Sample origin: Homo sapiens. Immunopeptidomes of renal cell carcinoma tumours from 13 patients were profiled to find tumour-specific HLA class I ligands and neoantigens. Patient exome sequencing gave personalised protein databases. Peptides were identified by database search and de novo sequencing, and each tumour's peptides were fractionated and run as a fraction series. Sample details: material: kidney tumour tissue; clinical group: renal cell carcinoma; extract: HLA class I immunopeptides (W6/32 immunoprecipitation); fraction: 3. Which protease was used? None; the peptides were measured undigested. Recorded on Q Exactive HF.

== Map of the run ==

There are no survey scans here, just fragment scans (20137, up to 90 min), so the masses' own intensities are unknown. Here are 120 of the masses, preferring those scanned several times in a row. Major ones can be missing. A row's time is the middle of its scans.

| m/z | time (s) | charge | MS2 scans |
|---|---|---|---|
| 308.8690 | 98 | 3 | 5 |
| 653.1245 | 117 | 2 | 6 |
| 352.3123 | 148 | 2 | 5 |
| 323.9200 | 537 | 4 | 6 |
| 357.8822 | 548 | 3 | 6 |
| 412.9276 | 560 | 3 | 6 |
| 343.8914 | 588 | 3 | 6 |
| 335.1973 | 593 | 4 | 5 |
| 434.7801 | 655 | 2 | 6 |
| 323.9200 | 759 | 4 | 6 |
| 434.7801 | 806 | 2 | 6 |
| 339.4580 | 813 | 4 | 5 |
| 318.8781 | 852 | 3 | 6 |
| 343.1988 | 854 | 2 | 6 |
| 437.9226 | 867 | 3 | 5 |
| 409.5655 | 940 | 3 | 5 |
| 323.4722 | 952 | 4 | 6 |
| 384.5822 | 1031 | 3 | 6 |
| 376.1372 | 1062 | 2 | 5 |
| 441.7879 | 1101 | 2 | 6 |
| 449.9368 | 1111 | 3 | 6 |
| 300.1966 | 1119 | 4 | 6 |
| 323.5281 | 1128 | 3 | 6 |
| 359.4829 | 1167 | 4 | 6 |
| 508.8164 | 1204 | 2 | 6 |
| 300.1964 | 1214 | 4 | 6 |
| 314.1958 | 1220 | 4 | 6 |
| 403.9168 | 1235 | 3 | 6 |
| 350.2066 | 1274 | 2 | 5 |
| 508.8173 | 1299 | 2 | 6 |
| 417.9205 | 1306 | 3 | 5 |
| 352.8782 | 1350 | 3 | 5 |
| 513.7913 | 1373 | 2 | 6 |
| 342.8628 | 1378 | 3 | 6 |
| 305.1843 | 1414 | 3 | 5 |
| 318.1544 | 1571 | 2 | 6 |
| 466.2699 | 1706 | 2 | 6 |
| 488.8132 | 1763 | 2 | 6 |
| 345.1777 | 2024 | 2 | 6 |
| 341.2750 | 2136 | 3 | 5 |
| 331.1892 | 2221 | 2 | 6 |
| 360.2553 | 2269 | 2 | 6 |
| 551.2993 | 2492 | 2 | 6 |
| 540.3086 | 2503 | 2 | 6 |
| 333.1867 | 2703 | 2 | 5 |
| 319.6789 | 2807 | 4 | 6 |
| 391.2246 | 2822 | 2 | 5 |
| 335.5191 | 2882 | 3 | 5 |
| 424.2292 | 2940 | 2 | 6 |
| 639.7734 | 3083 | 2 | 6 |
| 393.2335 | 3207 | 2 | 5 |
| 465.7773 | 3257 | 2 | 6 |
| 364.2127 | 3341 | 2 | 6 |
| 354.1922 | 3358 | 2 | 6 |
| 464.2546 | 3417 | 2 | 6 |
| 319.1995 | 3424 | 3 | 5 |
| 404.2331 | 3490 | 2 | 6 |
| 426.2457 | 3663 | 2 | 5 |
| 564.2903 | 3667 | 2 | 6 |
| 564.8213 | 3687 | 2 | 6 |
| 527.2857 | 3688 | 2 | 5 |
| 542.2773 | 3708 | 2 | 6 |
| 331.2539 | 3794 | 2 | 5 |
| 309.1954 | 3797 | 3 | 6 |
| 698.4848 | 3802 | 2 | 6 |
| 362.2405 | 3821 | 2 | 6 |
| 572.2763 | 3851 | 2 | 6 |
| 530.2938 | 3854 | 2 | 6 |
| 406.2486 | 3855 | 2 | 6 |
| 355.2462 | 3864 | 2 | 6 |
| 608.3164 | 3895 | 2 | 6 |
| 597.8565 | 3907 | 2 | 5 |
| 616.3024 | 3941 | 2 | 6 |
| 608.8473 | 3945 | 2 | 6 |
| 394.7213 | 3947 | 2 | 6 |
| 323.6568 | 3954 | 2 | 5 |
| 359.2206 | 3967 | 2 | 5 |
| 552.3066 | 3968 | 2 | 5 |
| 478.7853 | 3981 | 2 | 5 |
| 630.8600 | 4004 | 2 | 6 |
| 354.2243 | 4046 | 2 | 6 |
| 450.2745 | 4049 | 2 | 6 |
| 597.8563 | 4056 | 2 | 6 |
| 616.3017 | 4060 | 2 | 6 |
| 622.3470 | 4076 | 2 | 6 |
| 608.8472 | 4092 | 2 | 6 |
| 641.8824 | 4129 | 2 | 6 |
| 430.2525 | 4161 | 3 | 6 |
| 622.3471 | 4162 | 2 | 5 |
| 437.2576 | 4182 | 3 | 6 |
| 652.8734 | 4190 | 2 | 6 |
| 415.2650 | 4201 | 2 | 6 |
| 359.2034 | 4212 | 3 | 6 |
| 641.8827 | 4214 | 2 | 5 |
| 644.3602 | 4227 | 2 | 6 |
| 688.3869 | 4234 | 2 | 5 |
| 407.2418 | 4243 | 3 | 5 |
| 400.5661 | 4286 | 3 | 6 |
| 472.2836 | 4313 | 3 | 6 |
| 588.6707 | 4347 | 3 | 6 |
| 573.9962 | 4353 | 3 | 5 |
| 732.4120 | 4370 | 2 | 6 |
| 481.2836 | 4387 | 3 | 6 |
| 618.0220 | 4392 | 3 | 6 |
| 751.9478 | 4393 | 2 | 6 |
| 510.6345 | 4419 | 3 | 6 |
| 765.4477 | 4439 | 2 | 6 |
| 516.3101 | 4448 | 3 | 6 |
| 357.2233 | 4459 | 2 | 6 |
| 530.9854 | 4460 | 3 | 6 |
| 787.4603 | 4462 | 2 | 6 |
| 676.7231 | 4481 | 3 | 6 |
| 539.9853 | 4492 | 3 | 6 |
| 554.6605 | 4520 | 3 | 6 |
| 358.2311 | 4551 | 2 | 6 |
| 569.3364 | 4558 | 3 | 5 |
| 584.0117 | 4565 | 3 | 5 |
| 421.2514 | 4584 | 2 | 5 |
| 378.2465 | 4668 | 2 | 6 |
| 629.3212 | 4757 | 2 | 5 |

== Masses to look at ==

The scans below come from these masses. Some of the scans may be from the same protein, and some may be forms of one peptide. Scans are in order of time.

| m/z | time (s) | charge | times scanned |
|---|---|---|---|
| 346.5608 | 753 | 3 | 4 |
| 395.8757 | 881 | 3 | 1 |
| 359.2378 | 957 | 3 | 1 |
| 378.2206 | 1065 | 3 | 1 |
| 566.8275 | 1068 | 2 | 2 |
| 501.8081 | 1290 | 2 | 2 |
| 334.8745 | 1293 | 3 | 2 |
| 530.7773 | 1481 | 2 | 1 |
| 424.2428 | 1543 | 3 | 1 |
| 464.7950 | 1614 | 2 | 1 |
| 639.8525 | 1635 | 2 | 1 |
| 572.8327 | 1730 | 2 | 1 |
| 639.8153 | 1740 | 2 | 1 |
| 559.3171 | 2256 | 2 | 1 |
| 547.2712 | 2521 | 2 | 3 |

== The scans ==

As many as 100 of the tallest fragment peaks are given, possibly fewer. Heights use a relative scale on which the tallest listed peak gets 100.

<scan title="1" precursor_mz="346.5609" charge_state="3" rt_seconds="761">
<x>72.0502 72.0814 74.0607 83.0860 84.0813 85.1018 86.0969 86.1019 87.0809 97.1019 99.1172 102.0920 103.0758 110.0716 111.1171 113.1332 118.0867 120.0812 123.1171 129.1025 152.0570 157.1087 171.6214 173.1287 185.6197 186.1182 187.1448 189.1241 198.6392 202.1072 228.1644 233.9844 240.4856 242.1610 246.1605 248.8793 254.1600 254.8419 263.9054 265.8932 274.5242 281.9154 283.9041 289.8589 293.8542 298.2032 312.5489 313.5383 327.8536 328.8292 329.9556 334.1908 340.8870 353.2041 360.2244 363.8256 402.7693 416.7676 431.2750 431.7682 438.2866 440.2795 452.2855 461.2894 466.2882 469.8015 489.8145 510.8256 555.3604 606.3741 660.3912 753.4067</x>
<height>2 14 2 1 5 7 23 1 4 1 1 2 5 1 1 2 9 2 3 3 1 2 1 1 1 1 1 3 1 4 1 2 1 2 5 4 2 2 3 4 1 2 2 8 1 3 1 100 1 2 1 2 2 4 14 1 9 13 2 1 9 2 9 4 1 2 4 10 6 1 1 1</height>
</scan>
First choice: RRGLPRLAV - probable
Source protein: Interferon-stimulated gene 20 kDa protein (ISG20, Q96AZ6)
Fragment annotation: 118.0867 is y(1) +V, 189.1241 is y(2) +A, 555.3604 is y(5) +PRL, 157.1087 is b(2)^2 +RR, 185.6197 is b(3)^2 +G, 242.1610 is b(4)^2 +L, 353.2041 is b(3)-NH3, 466.2882 is b(4)-NH3, 360.2244 is b(6)-NH3^2, 416.7676 is b(7)-NH3^2, 452.2855 is b(8)-NH3^2, 340.8870 is parent-NH3^3, 438.2866 is int PRLA, 72.0814 is Imm-V, 86.0969 is Imm-L/I

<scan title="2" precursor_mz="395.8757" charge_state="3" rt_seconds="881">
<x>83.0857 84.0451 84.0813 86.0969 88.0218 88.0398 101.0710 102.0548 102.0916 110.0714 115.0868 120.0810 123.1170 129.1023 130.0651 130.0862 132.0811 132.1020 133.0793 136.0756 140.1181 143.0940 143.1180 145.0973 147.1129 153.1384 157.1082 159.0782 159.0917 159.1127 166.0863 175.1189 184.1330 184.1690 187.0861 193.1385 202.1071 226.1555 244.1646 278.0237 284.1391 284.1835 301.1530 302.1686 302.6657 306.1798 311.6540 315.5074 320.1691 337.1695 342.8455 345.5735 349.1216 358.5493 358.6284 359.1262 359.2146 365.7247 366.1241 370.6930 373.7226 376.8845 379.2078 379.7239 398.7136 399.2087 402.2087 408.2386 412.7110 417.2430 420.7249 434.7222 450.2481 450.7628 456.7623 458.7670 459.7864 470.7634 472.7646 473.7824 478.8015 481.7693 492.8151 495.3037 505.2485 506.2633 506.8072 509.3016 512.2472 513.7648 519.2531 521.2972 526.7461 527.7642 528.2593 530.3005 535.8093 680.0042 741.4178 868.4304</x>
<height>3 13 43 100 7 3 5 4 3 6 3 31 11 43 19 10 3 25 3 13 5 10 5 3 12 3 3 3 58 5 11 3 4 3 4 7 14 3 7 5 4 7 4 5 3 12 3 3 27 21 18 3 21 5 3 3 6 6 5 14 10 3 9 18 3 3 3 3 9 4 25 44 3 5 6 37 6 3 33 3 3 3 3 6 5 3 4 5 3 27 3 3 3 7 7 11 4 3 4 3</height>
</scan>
First choice: RRNPDTQWI - probable
Source protein: Large ribosomal subunit protein eL15 (RPL15, P61313)
Fragment annotation: 132.1020 is y(1) +I, 157.1082 is b(2)^2 +RR, 320.1691 is b(5)^2 +NPD, 370.6930 is b(6)^2 +T, 868.4304 is b(7) +Q, 434.7222 is b(7)^2, 527.7642 is b(8)^2 +W, 311.6540 is b(5)-NH3^2, 519.2531 is b(8)-NH3^2, 84.0451 is Imm-Q-NH3, 86.0969 is Imm-L/I, 88.0398 is Imm-D, 101.0710 is Imm-Q, 159.0917 is Imm-W

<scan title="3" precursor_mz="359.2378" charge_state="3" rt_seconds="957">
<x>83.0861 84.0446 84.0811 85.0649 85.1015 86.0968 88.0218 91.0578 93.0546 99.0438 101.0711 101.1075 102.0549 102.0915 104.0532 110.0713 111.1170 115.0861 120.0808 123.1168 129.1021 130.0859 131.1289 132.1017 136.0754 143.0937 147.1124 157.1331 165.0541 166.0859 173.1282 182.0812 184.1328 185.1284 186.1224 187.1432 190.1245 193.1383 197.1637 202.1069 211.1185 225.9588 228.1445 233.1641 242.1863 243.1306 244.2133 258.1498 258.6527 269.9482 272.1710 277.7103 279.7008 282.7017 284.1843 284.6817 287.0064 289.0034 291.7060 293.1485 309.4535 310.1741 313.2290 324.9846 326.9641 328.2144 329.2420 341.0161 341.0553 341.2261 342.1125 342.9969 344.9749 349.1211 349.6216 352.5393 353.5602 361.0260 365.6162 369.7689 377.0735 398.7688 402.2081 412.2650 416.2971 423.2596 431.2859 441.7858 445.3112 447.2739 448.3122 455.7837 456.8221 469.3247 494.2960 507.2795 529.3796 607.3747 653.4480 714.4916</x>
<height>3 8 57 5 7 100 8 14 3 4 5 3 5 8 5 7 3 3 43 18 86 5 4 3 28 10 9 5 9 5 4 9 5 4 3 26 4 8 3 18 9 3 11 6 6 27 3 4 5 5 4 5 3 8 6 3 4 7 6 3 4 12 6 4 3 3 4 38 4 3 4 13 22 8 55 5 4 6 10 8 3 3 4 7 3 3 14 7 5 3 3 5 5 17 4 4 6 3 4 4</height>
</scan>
First choice: ARLKLAIKY - secure
Source protein: Short transient receptor potential channel 4 (TRPC4, Q9UBN4)
Fragment annotation: 182.0812 is y(1) +Y, 310.1741 is y(2) +K, 423.2596 is y(3) +I, 494.2960 is y(4) +A, 607.3747 is y(5) +L, 228.1445 is b(2) +AR, 341.2261 is b(3) +L, 469.3247 is b(4) +K, 291.7060 is b(5)^2 +L, 653.4480 is b(6) +A, 293.1485 is y(2)-NH3, 211.1185 is b(2)-NH3, 282.7017 is b(5)-H2O^2, 313.2290 is a(3), 353.5602 is parent-NH3^3, 84.0811 is Imm-K-NH3, 86.0968 is Imm-L/I, 101.1075 is Imm-K, 136.0754 is Imm-Y

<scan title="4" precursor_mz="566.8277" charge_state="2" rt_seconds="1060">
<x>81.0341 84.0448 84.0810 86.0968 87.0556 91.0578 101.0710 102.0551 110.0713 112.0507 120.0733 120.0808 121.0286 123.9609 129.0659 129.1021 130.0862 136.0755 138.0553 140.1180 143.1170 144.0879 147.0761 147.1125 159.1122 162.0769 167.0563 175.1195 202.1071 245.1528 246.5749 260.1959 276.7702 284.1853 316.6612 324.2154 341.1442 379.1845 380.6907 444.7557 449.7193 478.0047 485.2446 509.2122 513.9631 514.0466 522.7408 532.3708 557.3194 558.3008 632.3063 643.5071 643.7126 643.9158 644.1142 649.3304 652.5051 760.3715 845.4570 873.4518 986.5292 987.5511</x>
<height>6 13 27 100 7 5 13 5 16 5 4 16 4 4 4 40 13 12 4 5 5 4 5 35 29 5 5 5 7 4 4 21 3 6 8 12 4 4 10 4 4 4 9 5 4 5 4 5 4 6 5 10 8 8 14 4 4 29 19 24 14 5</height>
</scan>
First choice: RQAEFQILK - probable
Source protein: MORC family CW-type zinc finger protein 4 (MORC4, Q8TE76)
Fragment annotation: 147.1125 is y(1) +K, 260.1959 is y(2) +L, 485.2446 is b(4), 632.3063 is b(5) +F, 316.6612 is b(5)^2, 760.3715 is b(6) +Q, 380.6907 is b(6)^2, 873.4518 is b(7) +I, 986.5292 is b(8) +L, 129.1021 is y(1)-H2O, 130.0862 is y(1)-NH3, 845.4570 is a(7), 84.0448 is Imm-E-H2O, 84.0810 is Imm-K-NH3, 86.0968 is Imm-L/I, 101.0710 is Imm-Q, 102.0551 is Imm-E, 120.0808 is Imm-F

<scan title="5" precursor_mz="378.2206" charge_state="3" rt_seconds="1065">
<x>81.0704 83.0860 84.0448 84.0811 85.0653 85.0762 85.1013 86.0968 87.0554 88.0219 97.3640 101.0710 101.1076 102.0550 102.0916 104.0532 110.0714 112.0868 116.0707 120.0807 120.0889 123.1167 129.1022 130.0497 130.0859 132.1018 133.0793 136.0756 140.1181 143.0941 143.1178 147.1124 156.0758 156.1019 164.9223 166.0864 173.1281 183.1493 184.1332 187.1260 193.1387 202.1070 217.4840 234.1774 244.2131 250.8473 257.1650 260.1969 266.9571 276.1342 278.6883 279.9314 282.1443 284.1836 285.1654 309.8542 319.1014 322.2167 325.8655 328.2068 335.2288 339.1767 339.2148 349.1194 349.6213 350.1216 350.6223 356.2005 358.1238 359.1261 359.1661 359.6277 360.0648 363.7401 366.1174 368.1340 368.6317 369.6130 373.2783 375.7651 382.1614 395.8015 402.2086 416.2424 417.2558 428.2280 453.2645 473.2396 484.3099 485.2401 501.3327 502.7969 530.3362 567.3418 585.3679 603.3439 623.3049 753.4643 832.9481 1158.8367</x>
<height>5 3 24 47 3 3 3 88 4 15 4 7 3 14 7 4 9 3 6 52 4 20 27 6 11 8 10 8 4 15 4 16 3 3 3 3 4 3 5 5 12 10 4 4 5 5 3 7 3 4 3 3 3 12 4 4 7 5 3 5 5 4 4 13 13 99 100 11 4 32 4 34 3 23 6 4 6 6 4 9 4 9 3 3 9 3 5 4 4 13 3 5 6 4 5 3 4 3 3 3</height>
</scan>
The same neutral mass as scan 4, in a different charge state and at about the same time. Shared peaks include scan 4's b(4), y(1) and y(2).
First choice: RQAEFQILK - secure
Source protein: MORC family CW-type zinc finger protein 4 (MORC4, Q8TE76)
Fragment annotation: 147.1124 is y(1) +K, 260.1969 is y(2) +L, 373.2783 is y(3) +I, 501.3327 is y(4) +Q, 285.1654 is b(2) +RQ, 356.2005 is b(3) +A, 485.2401 is b(4) +E, 129.1022 is y(1)-H2O, 130.0859 is y(1)-NH3, 484.3099 is y(4)-NH3, 416.2424 is y(7)-NH3^2, 339.1767 is b(3)-NH3, 428.2280 is b(7)-H2O^2, 328.2068 is a(3), 84.0448 is Imm-E-H2O, 84.0811 is Imm-K-NH3, 86.0968 is Imm-L/I, 101.0710 is Imm-Q, 101.1076 is Imm-K, 102.0550 is Imm-E, 112.0868 is Imm-R-NH3, 120.0807 is Imm-F

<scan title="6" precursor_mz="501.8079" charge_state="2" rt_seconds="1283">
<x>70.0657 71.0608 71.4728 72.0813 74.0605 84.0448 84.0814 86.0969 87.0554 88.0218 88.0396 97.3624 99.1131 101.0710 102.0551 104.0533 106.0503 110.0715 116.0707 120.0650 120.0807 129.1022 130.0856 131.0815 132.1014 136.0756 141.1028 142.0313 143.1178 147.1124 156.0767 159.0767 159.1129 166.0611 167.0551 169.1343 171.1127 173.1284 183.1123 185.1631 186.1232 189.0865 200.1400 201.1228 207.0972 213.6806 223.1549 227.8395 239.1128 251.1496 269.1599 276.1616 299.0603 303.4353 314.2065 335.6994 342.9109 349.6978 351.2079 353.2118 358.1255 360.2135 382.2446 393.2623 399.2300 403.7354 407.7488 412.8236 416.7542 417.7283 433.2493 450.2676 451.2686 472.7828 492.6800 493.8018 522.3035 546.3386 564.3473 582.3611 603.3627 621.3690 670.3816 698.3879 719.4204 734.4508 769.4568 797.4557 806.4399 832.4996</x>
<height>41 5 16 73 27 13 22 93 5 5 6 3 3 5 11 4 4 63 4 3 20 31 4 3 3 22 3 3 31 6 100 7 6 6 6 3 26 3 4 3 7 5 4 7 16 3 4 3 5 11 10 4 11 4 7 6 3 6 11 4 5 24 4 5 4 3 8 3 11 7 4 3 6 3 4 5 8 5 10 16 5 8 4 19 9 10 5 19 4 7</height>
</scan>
First choice: AVLHTVLLH - secure
Source protein: Autophagy-related protein 101 (ATG101, Q9BSB4)
Fragment annotation: 156.0767 is y(1) +H, 269.1599 is y(2) +L, 382.2446 is y(3) +L, 582.3611 is y(5) +TV, 719.4204 is y(6) +H, 360.2135 is y(6)^2, 832.4996 is y(7) +L, 416.7542 is y(7)^2, 171.1127 is b(2) +AV, 522.3035 is b(5) +LHT, 621.3690 is b(6) +V, 734.4508 is b(7) +L, 251.1496 is y(2)-H2O, 564.3473 is y(5)-H2O, 351.2079 is y(6)-H2O^2, 407.7488 is y(7)-H2O^2, 603.3627 is b(6)-H2O, 143.1178 is a(2), 173.1284 is int TV-CO, 183.1123 is int TV-H2O, 201.1228 is int TV, 239.1128 is int HT, 314.2065 is int TVL, 451.2686 is int VLHT, 72.0813 is Imm-V, 74.0605 is Imm-T, 86.0969 is Imm-L/I, 110.0715 is Imm-H

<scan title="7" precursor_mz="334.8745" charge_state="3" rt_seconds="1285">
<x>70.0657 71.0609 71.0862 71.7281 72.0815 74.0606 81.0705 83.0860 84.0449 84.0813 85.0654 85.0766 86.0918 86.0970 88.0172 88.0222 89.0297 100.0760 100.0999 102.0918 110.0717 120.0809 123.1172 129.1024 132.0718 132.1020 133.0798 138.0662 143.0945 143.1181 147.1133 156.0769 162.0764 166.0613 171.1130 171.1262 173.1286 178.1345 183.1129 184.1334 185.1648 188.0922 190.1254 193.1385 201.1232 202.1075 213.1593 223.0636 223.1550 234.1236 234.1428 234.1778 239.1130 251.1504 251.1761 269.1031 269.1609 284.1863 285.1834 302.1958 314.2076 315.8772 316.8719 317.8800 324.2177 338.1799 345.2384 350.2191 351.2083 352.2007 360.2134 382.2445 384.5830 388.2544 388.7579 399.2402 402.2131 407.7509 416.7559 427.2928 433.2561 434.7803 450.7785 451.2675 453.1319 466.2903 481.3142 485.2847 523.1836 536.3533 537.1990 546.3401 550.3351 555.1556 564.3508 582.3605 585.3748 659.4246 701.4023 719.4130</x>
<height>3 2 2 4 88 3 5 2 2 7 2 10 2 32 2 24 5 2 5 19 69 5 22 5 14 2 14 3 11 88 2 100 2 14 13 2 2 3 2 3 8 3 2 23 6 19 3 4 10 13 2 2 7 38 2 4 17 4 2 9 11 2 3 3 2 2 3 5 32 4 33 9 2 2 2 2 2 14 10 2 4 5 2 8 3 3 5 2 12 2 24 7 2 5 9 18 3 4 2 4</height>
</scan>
The same neutral mass as scan 6, at another charge and at about the same time. Recurring here: scan 6's b(2), y(1), y(2), y(3), y(5), y(6)^2 and y(7)^2.
First choice: AVLHTVLLH - secure
Source protein: Autophagy-related protein 101 (ATG101, Q9BSB4)
Fragment annotation: 156.0769 is y(1) +H, 269.1609 is y(2) +L, 382.2445 is y(3) +L, 481.3142 is y(4) +V, 582.3605 is y(5) +T, 360.2134 is y(6)^2 +H, 416.7559 is y(7)^2 +L, 466.2903 is y(8)^2 +V, 171.1130 is b(2) +AV, 138.0662 is y(1)-H2O, 251.1504 is y(2)-H2O, 564.3508 is y(5)-H2O, 351.2083 is y(6)-H2O^2, 407.7509 is y(7)-H2O^2, 143.1181 is a(2), 173.1286 is int TV-CO, 183.1129 is int TV-H2O, 185.1648 is int VL-CO, 201.1232 is int TV, 213.1593 is int VL, 239.1130 is int HT, 314.2076 is int TVL, 338.1799 is int HTV, 350.2191 is int VLH, 352.2007 is int LHT, 427.2928 is int TVLL, 451.2675 is int VLHT, 72.0815 is Imm-V, 74.0606 is Imm-T, 86.0970 is Imm-L/I, 110.0717 is Imm-H

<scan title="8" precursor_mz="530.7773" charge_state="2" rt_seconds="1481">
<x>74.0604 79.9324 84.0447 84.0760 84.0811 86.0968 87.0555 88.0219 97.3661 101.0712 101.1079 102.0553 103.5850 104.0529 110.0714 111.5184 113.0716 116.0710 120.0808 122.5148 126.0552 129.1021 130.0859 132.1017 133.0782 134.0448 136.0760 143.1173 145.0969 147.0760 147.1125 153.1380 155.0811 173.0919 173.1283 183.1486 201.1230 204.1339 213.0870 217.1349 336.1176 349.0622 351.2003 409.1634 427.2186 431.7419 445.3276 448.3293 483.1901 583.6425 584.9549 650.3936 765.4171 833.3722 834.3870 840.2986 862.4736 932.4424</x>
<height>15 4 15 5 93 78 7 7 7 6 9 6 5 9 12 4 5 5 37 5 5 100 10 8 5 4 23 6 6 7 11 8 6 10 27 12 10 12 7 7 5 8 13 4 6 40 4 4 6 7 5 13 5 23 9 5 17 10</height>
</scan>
First choice: KVGDYFFGK - secure
Source protein: Endoplasmic reticulum aminopeptidase 1 (ERAP1, Q9NZ08)
Fragment annotation: 147.1125 is y(1) +K, 204.1339 is y(2) +G, 351.2003 is y(3) +F, 833.3722 is y(7), 932.4424 is y(8) +V, 129.1021 is y(1)-H2O, 130.0859 is y(1)-NH3, 101.1079 is a(1), 84.0811 is Imm-K-NH3, 120.0808 is Imm-F, 136.0760 is Imm-Y

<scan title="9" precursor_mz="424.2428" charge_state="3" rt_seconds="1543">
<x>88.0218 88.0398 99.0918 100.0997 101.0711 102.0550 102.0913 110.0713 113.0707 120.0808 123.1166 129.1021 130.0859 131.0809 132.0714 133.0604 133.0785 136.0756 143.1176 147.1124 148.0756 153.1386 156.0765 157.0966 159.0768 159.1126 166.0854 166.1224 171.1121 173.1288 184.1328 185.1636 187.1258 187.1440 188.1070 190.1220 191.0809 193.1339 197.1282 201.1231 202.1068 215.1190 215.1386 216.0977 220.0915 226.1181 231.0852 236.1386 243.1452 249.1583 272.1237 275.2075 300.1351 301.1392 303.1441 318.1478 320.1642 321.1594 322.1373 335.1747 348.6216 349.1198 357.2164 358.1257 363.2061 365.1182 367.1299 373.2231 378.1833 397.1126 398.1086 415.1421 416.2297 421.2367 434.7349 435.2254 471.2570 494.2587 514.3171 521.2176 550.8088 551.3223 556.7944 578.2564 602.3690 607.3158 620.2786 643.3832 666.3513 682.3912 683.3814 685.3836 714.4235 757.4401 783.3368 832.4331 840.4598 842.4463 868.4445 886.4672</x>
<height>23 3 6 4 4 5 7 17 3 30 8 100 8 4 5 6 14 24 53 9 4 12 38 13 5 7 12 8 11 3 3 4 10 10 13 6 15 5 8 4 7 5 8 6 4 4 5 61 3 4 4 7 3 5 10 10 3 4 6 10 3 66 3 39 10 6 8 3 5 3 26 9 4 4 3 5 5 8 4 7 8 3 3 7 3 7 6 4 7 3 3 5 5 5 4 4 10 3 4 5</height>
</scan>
First choice: AVLTENKVLFH - secure
Source protein: Myotubularin-related protein 13 (SBF2, Q86WG5)
Fragment annotation: 156.0765 is y(1) +H, 303.1441 is y(2) +F, 416.2297 is y(3) +L, 643.3832 is y(5) +KV, 757.4401 is y(6) +N, 886.4672 is y(7) +E, 494.2587 is y(8)^2 +T, 550.8088 is y(9)^2 +L, 171.1121 is b(2) +AV, 434.7349 is y(7)-H2O^2, 435.2254 is y(7)-NH3^2, 143.1176 is a(2), 102.0550 is Imm-E, 110.0713 is Imm-H, 120.0808 is Imm-F

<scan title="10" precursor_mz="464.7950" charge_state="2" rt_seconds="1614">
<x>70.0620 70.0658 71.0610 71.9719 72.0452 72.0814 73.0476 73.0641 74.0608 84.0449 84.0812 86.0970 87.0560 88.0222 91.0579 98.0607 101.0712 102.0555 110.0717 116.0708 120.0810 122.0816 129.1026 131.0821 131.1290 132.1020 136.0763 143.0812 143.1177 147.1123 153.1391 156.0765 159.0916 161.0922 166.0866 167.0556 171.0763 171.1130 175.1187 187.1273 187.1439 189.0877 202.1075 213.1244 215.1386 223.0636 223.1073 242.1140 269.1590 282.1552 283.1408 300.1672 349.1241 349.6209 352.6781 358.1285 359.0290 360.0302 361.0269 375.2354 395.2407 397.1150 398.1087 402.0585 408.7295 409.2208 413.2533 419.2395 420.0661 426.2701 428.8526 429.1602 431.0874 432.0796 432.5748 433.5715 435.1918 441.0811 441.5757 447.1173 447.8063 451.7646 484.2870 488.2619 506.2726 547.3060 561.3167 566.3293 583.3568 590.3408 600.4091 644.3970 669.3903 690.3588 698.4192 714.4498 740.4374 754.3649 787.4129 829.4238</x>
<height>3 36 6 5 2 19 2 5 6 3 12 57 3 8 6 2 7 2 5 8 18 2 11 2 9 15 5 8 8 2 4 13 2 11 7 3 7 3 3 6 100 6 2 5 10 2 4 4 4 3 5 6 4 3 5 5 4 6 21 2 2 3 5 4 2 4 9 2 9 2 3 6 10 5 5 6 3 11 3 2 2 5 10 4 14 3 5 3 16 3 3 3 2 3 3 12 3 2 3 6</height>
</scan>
First choice: TINGKIAVL - probable
Source protein: Disintegrin and metalloproteinase domain-containing protein 28 (ADAM28, Q9UKQ2)
Fragment annotation: 132.1020 is y(1) +L, 600.4091 is y(6), 714.4498 is y(7) +N, 215.1386 is b(2) +TI, 698.4192 is b(7), 74.0608 is a(1), 187.1439 is a(2), 300.1672 is int NGK, 413.2533 is int INGK, 72.0814 is Imm-V, 84.0812 is Imm-K-NH3, 86.0970 is Imm-L/I, 87.0560 is Imm-N

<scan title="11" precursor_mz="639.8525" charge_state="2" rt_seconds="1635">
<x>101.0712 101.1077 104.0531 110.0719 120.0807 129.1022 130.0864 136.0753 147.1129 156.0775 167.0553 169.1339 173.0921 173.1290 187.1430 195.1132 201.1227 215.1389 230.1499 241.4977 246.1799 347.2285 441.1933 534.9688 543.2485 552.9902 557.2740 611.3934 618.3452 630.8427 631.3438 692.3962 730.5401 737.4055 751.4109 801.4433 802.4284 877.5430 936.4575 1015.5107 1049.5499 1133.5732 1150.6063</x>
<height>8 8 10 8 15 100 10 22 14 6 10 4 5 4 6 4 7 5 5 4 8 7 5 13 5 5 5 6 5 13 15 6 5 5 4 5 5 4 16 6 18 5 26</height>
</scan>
First choice: KTIEDTLMTVK - secure
Source protein: Arfaptin-1 (ARFIP1, P53367)
Fragment annotation: 147.1129 is y(1) +K, 246.1799 is y(2) +V, 347.2285 is y(3) +T, 692.3962 is y(6) +TLM, 936.4575 is y(8) +ED, 1049.5499 is y(9) +I, 1150.6063 is y(10) +T, 230.1499 is b(2) +KT, 801.4433 is b(7), 129.1022 is y(1)-H2O, 130.0864 is y(1)-NH3, 1133.5732 is y(10)-NH3, 1015.5107 is b(9)-H2O, 101.1077 is a(1), 630.8427 is parent-H2O^2, 631.3438 is parent-NH3^2, 104.0531 is Imm-M

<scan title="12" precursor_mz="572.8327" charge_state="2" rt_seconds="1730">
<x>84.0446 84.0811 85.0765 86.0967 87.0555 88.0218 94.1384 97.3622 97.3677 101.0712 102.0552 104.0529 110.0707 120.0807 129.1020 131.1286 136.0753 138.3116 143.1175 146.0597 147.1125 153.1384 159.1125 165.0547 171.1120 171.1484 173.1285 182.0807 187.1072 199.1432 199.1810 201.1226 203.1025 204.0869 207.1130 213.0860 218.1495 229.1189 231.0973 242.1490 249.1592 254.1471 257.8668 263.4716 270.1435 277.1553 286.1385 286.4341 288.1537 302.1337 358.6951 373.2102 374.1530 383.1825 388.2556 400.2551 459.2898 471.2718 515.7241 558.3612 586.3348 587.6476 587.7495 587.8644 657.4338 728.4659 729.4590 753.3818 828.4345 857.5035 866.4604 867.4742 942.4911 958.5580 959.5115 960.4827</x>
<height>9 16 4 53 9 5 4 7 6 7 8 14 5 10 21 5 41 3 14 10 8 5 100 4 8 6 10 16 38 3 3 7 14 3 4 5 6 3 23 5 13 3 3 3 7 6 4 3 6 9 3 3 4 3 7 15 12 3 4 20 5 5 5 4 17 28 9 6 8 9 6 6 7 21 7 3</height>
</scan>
First choice: SVTEAVVAGIAK - secure
Source protein: Trifunctional purine biosynthetic protein adenosine-3 (GART, P22102)
Fragment annotation: 147.1125 is y(1) +K, 218.1495 is y(2) +A, 388.2556 is y(4) +GI, 459.2898 is y(5) +A, 558.3612 is y(6) +V, 657.4338 is y(7) +V, 728.4659 is y(8) +A, 857.5035 is y(9) +E, 958.5580 is y(10) +T, 187.1072 is b(2) +SV, 288.1537 is b(3) +T, 129.1020 is y(1)-H2O, 201.1226 is y(2)-NH3, 471.2718 is y(10)-NH3^2, 270.1435 is b(3)-H2O, 159.1125 is a(2), 143.1175 is int AV-CO, 171.1120 is int AV, 171.1484 is int VV-CO, 199.1432 is int VV, 203.1025 is int TE-CO, 213.0860 is int TE-H2O, 231.0973 is int TE, 242.1490 is int AGI, 302.1337 is int TEA, 84.0446 is Imm-E-H2O, 84.0811 is Imm-K-NH3, 86.0967 is Imm-L/I, 102.0552 is Imm-E

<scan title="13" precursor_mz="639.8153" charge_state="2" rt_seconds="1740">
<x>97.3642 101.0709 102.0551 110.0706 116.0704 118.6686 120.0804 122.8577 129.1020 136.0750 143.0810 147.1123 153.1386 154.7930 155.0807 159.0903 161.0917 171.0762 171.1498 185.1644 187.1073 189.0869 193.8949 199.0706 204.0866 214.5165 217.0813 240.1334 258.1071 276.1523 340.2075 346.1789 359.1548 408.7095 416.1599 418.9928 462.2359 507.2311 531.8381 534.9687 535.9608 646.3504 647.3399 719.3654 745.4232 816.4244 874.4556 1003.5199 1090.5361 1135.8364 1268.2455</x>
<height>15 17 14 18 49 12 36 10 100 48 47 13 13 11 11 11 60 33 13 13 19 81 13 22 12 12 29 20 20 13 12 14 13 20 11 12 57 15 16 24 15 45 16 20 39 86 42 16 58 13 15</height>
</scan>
First choice: STSEEVALWEK - secure
Source protein: Synaptotagmin-like protein 2 (SYTL2, Q9HCH5)
Fragment annotation: 147.1123 is y(1) +K, 276.1523 is y(2) +E, 462.2359 is y(3) +W, 646.3504 is y(5) +AL, 745.4232 is y(6) +V, 874.4556 is y(7) +E, 1003.5199 is y(8) +E, 1090.5361 is y(9) +S, 189.0869 is b(2) +ST, 129.1020 is y(1)-H2O, 171.0762 is b(2)-H2O, 258.1071 is b(3)-H2O, 161.0917 is a(2), 102.0551 is Imm-E, 159.0903 is Imm-W

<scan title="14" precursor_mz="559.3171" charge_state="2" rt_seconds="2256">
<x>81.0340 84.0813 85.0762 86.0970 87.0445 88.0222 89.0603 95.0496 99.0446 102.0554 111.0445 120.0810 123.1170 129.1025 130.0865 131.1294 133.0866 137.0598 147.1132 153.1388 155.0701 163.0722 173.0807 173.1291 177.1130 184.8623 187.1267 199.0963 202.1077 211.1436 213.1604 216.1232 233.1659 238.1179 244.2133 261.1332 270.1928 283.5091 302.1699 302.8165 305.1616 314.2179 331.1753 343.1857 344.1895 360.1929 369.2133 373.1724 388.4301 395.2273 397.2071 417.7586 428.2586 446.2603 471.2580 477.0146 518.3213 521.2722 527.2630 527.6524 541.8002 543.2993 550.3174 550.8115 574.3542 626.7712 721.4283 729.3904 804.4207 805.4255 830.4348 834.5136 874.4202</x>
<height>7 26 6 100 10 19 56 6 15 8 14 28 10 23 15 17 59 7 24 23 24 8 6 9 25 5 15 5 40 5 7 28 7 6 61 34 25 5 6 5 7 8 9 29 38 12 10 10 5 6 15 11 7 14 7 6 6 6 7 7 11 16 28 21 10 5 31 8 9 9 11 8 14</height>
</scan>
First choice: (-17.03)-QTALFKGLEK - secure
Source protein: Cation channel sperm-associated protein 1 (CATSPER1, Q8NEC5)
Fragment annotation: 147.1132 is y(1) +K, 446.2603 is y(4) +GLE, 574.3542 is y(5) +K, 721.4283 is y(6) +F, 834.5136 is y(7) +L, 417.7586 is y(7)^2, 397.2071 is b(4), 729.3904 is b(7) +FKG, 129.1025 is y(1)-H2O, 130.0865 is y(1)-NH3, 428.2586 is y(4)-H2O, 369.2133 is a(4), 550.3174 is parent-H2O^2, 550.8115 is parent-NH3^2, 84.0813 is Imm-K-NH3, 86.0970 is Imm-L/I, 102.0554 is Imm-E, 120.0810 is Imm-F

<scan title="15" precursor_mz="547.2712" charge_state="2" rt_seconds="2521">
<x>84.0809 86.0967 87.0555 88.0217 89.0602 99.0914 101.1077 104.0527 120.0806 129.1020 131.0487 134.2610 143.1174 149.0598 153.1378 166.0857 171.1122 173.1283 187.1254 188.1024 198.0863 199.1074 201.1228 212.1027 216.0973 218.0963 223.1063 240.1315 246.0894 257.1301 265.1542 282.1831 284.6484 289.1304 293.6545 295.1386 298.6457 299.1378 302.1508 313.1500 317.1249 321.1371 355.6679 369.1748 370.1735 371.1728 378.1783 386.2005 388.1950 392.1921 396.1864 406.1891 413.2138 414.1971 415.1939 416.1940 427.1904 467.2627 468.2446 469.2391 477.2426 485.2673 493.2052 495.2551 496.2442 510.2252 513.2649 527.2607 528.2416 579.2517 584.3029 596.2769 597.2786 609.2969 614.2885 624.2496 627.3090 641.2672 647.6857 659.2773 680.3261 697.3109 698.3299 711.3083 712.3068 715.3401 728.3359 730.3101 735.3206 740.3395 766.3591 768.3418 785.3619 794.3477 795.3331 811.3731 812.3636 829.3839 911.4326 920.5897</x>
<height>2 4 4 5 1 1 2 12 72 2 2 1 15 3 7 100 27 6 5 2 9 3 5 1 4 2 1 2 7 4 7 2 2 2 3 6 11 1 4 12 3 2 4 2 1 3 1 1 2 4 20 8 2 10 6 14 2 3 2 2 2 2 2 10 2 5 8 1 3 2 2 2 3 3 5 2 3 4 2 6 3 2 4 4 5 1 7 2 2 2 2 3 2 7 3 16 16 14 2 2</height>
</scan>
First choice: VAMNPTNTVF - secure
Source protein: Heat shock cognate 71 kDa protein (HSPA8, P11142)
Fragment annotation: 166.0857 is y(1) +F, 265.1542 is y(2) +V, 171.1122 is b(2) +VA, 302.1508 is b(3) +M, 416.1940 is b(4) +N, 614.2885 is b(6) +PT, 728.3359 is b(7) +N, 829.3839 is b(8) +T, 711.3083 is b(7)-NH3, 811.3731 is b(8)-H2O, 812.3636 is b(8)-NH3, 911.4326 is b(9)-NH3, 143.1174 is a(2), 173.1283 is int TV-CO, 188.1024 is int TN-CO, 198.0863 is int TN-H2O, 199.1074 is int PT, 201.1228 is int TV, 212.1027 is int NP, 216.0973 is int TN, 218.0963 is int MN-CO, 246.0894 is int MN, 295.1386 is int NPT-H2O, 313.1500 is int NPT, 317.1249 is int AMN, 414.1971 is int PTNT, 427.1904 is int NPTN, 513.2649 is int PTNTV, 87.0555 is Imm-N, 104.0527 is Imm-M, 120.0806 is Imm-F

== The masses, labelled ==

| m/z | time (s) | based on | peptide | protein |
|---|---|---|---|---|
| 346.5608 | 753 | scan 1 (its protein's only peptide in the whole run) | RRGLPRLAV | ISG20 (rests on one peptide) |
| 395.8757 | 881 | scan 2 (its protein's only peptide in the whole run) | RRNPDTQWI | RPL15 (rests on one peptide) |
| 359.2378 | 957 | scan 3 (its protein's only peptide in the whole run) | ARLKLAIKY | TRPC4 (rests on one peptide) |
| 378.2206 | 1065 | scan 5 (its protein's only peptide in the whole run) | RQAEFQILK | MORC4 (rests on one peptide) |
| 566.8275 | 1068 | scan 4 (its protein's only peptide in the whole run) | RQAEFQILK | MORC4 (rests on one peptide) |
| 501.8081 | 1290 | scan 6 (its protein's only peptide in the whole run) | AVLHTVLLH | ATG101 (rests on one peptide) |
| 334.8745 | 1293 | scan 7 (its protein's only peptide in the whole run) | AVLHTVLLH | ATG101 (rests on one peptide) |
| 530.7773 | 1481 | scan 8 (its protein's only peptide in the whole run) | KVGDYFFGK | ERAP1 (rests on one peptide) |
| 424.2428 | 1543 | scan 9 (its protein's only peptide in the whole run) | AVLTENKVLFH | SBF2 (rests on one peptide) |
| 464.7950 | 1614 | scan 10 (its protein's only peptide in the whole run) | TINGKIAVL | ADAM28 (rests on one peptide) |
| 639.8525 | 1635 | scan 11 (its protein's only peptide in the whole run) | KTIEDTLMTVK | ARFIP1 (rests on one peptide) |
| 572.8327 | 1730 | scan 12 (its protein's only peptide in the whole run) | SVTEAVVAGIAK | GART (rests on one peptide) |
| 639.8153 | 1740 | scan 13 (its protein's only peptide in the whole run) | STSEEVALWEK | SYTL2 (rests on one peptide) |
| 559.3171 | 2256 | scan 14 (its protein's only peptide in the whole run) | (-17.03)-QTALFKGLEK | CATSPER1 (rests on one peptide) |
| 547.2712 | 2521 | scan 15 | VAMNPTNTVF | HSPA8 |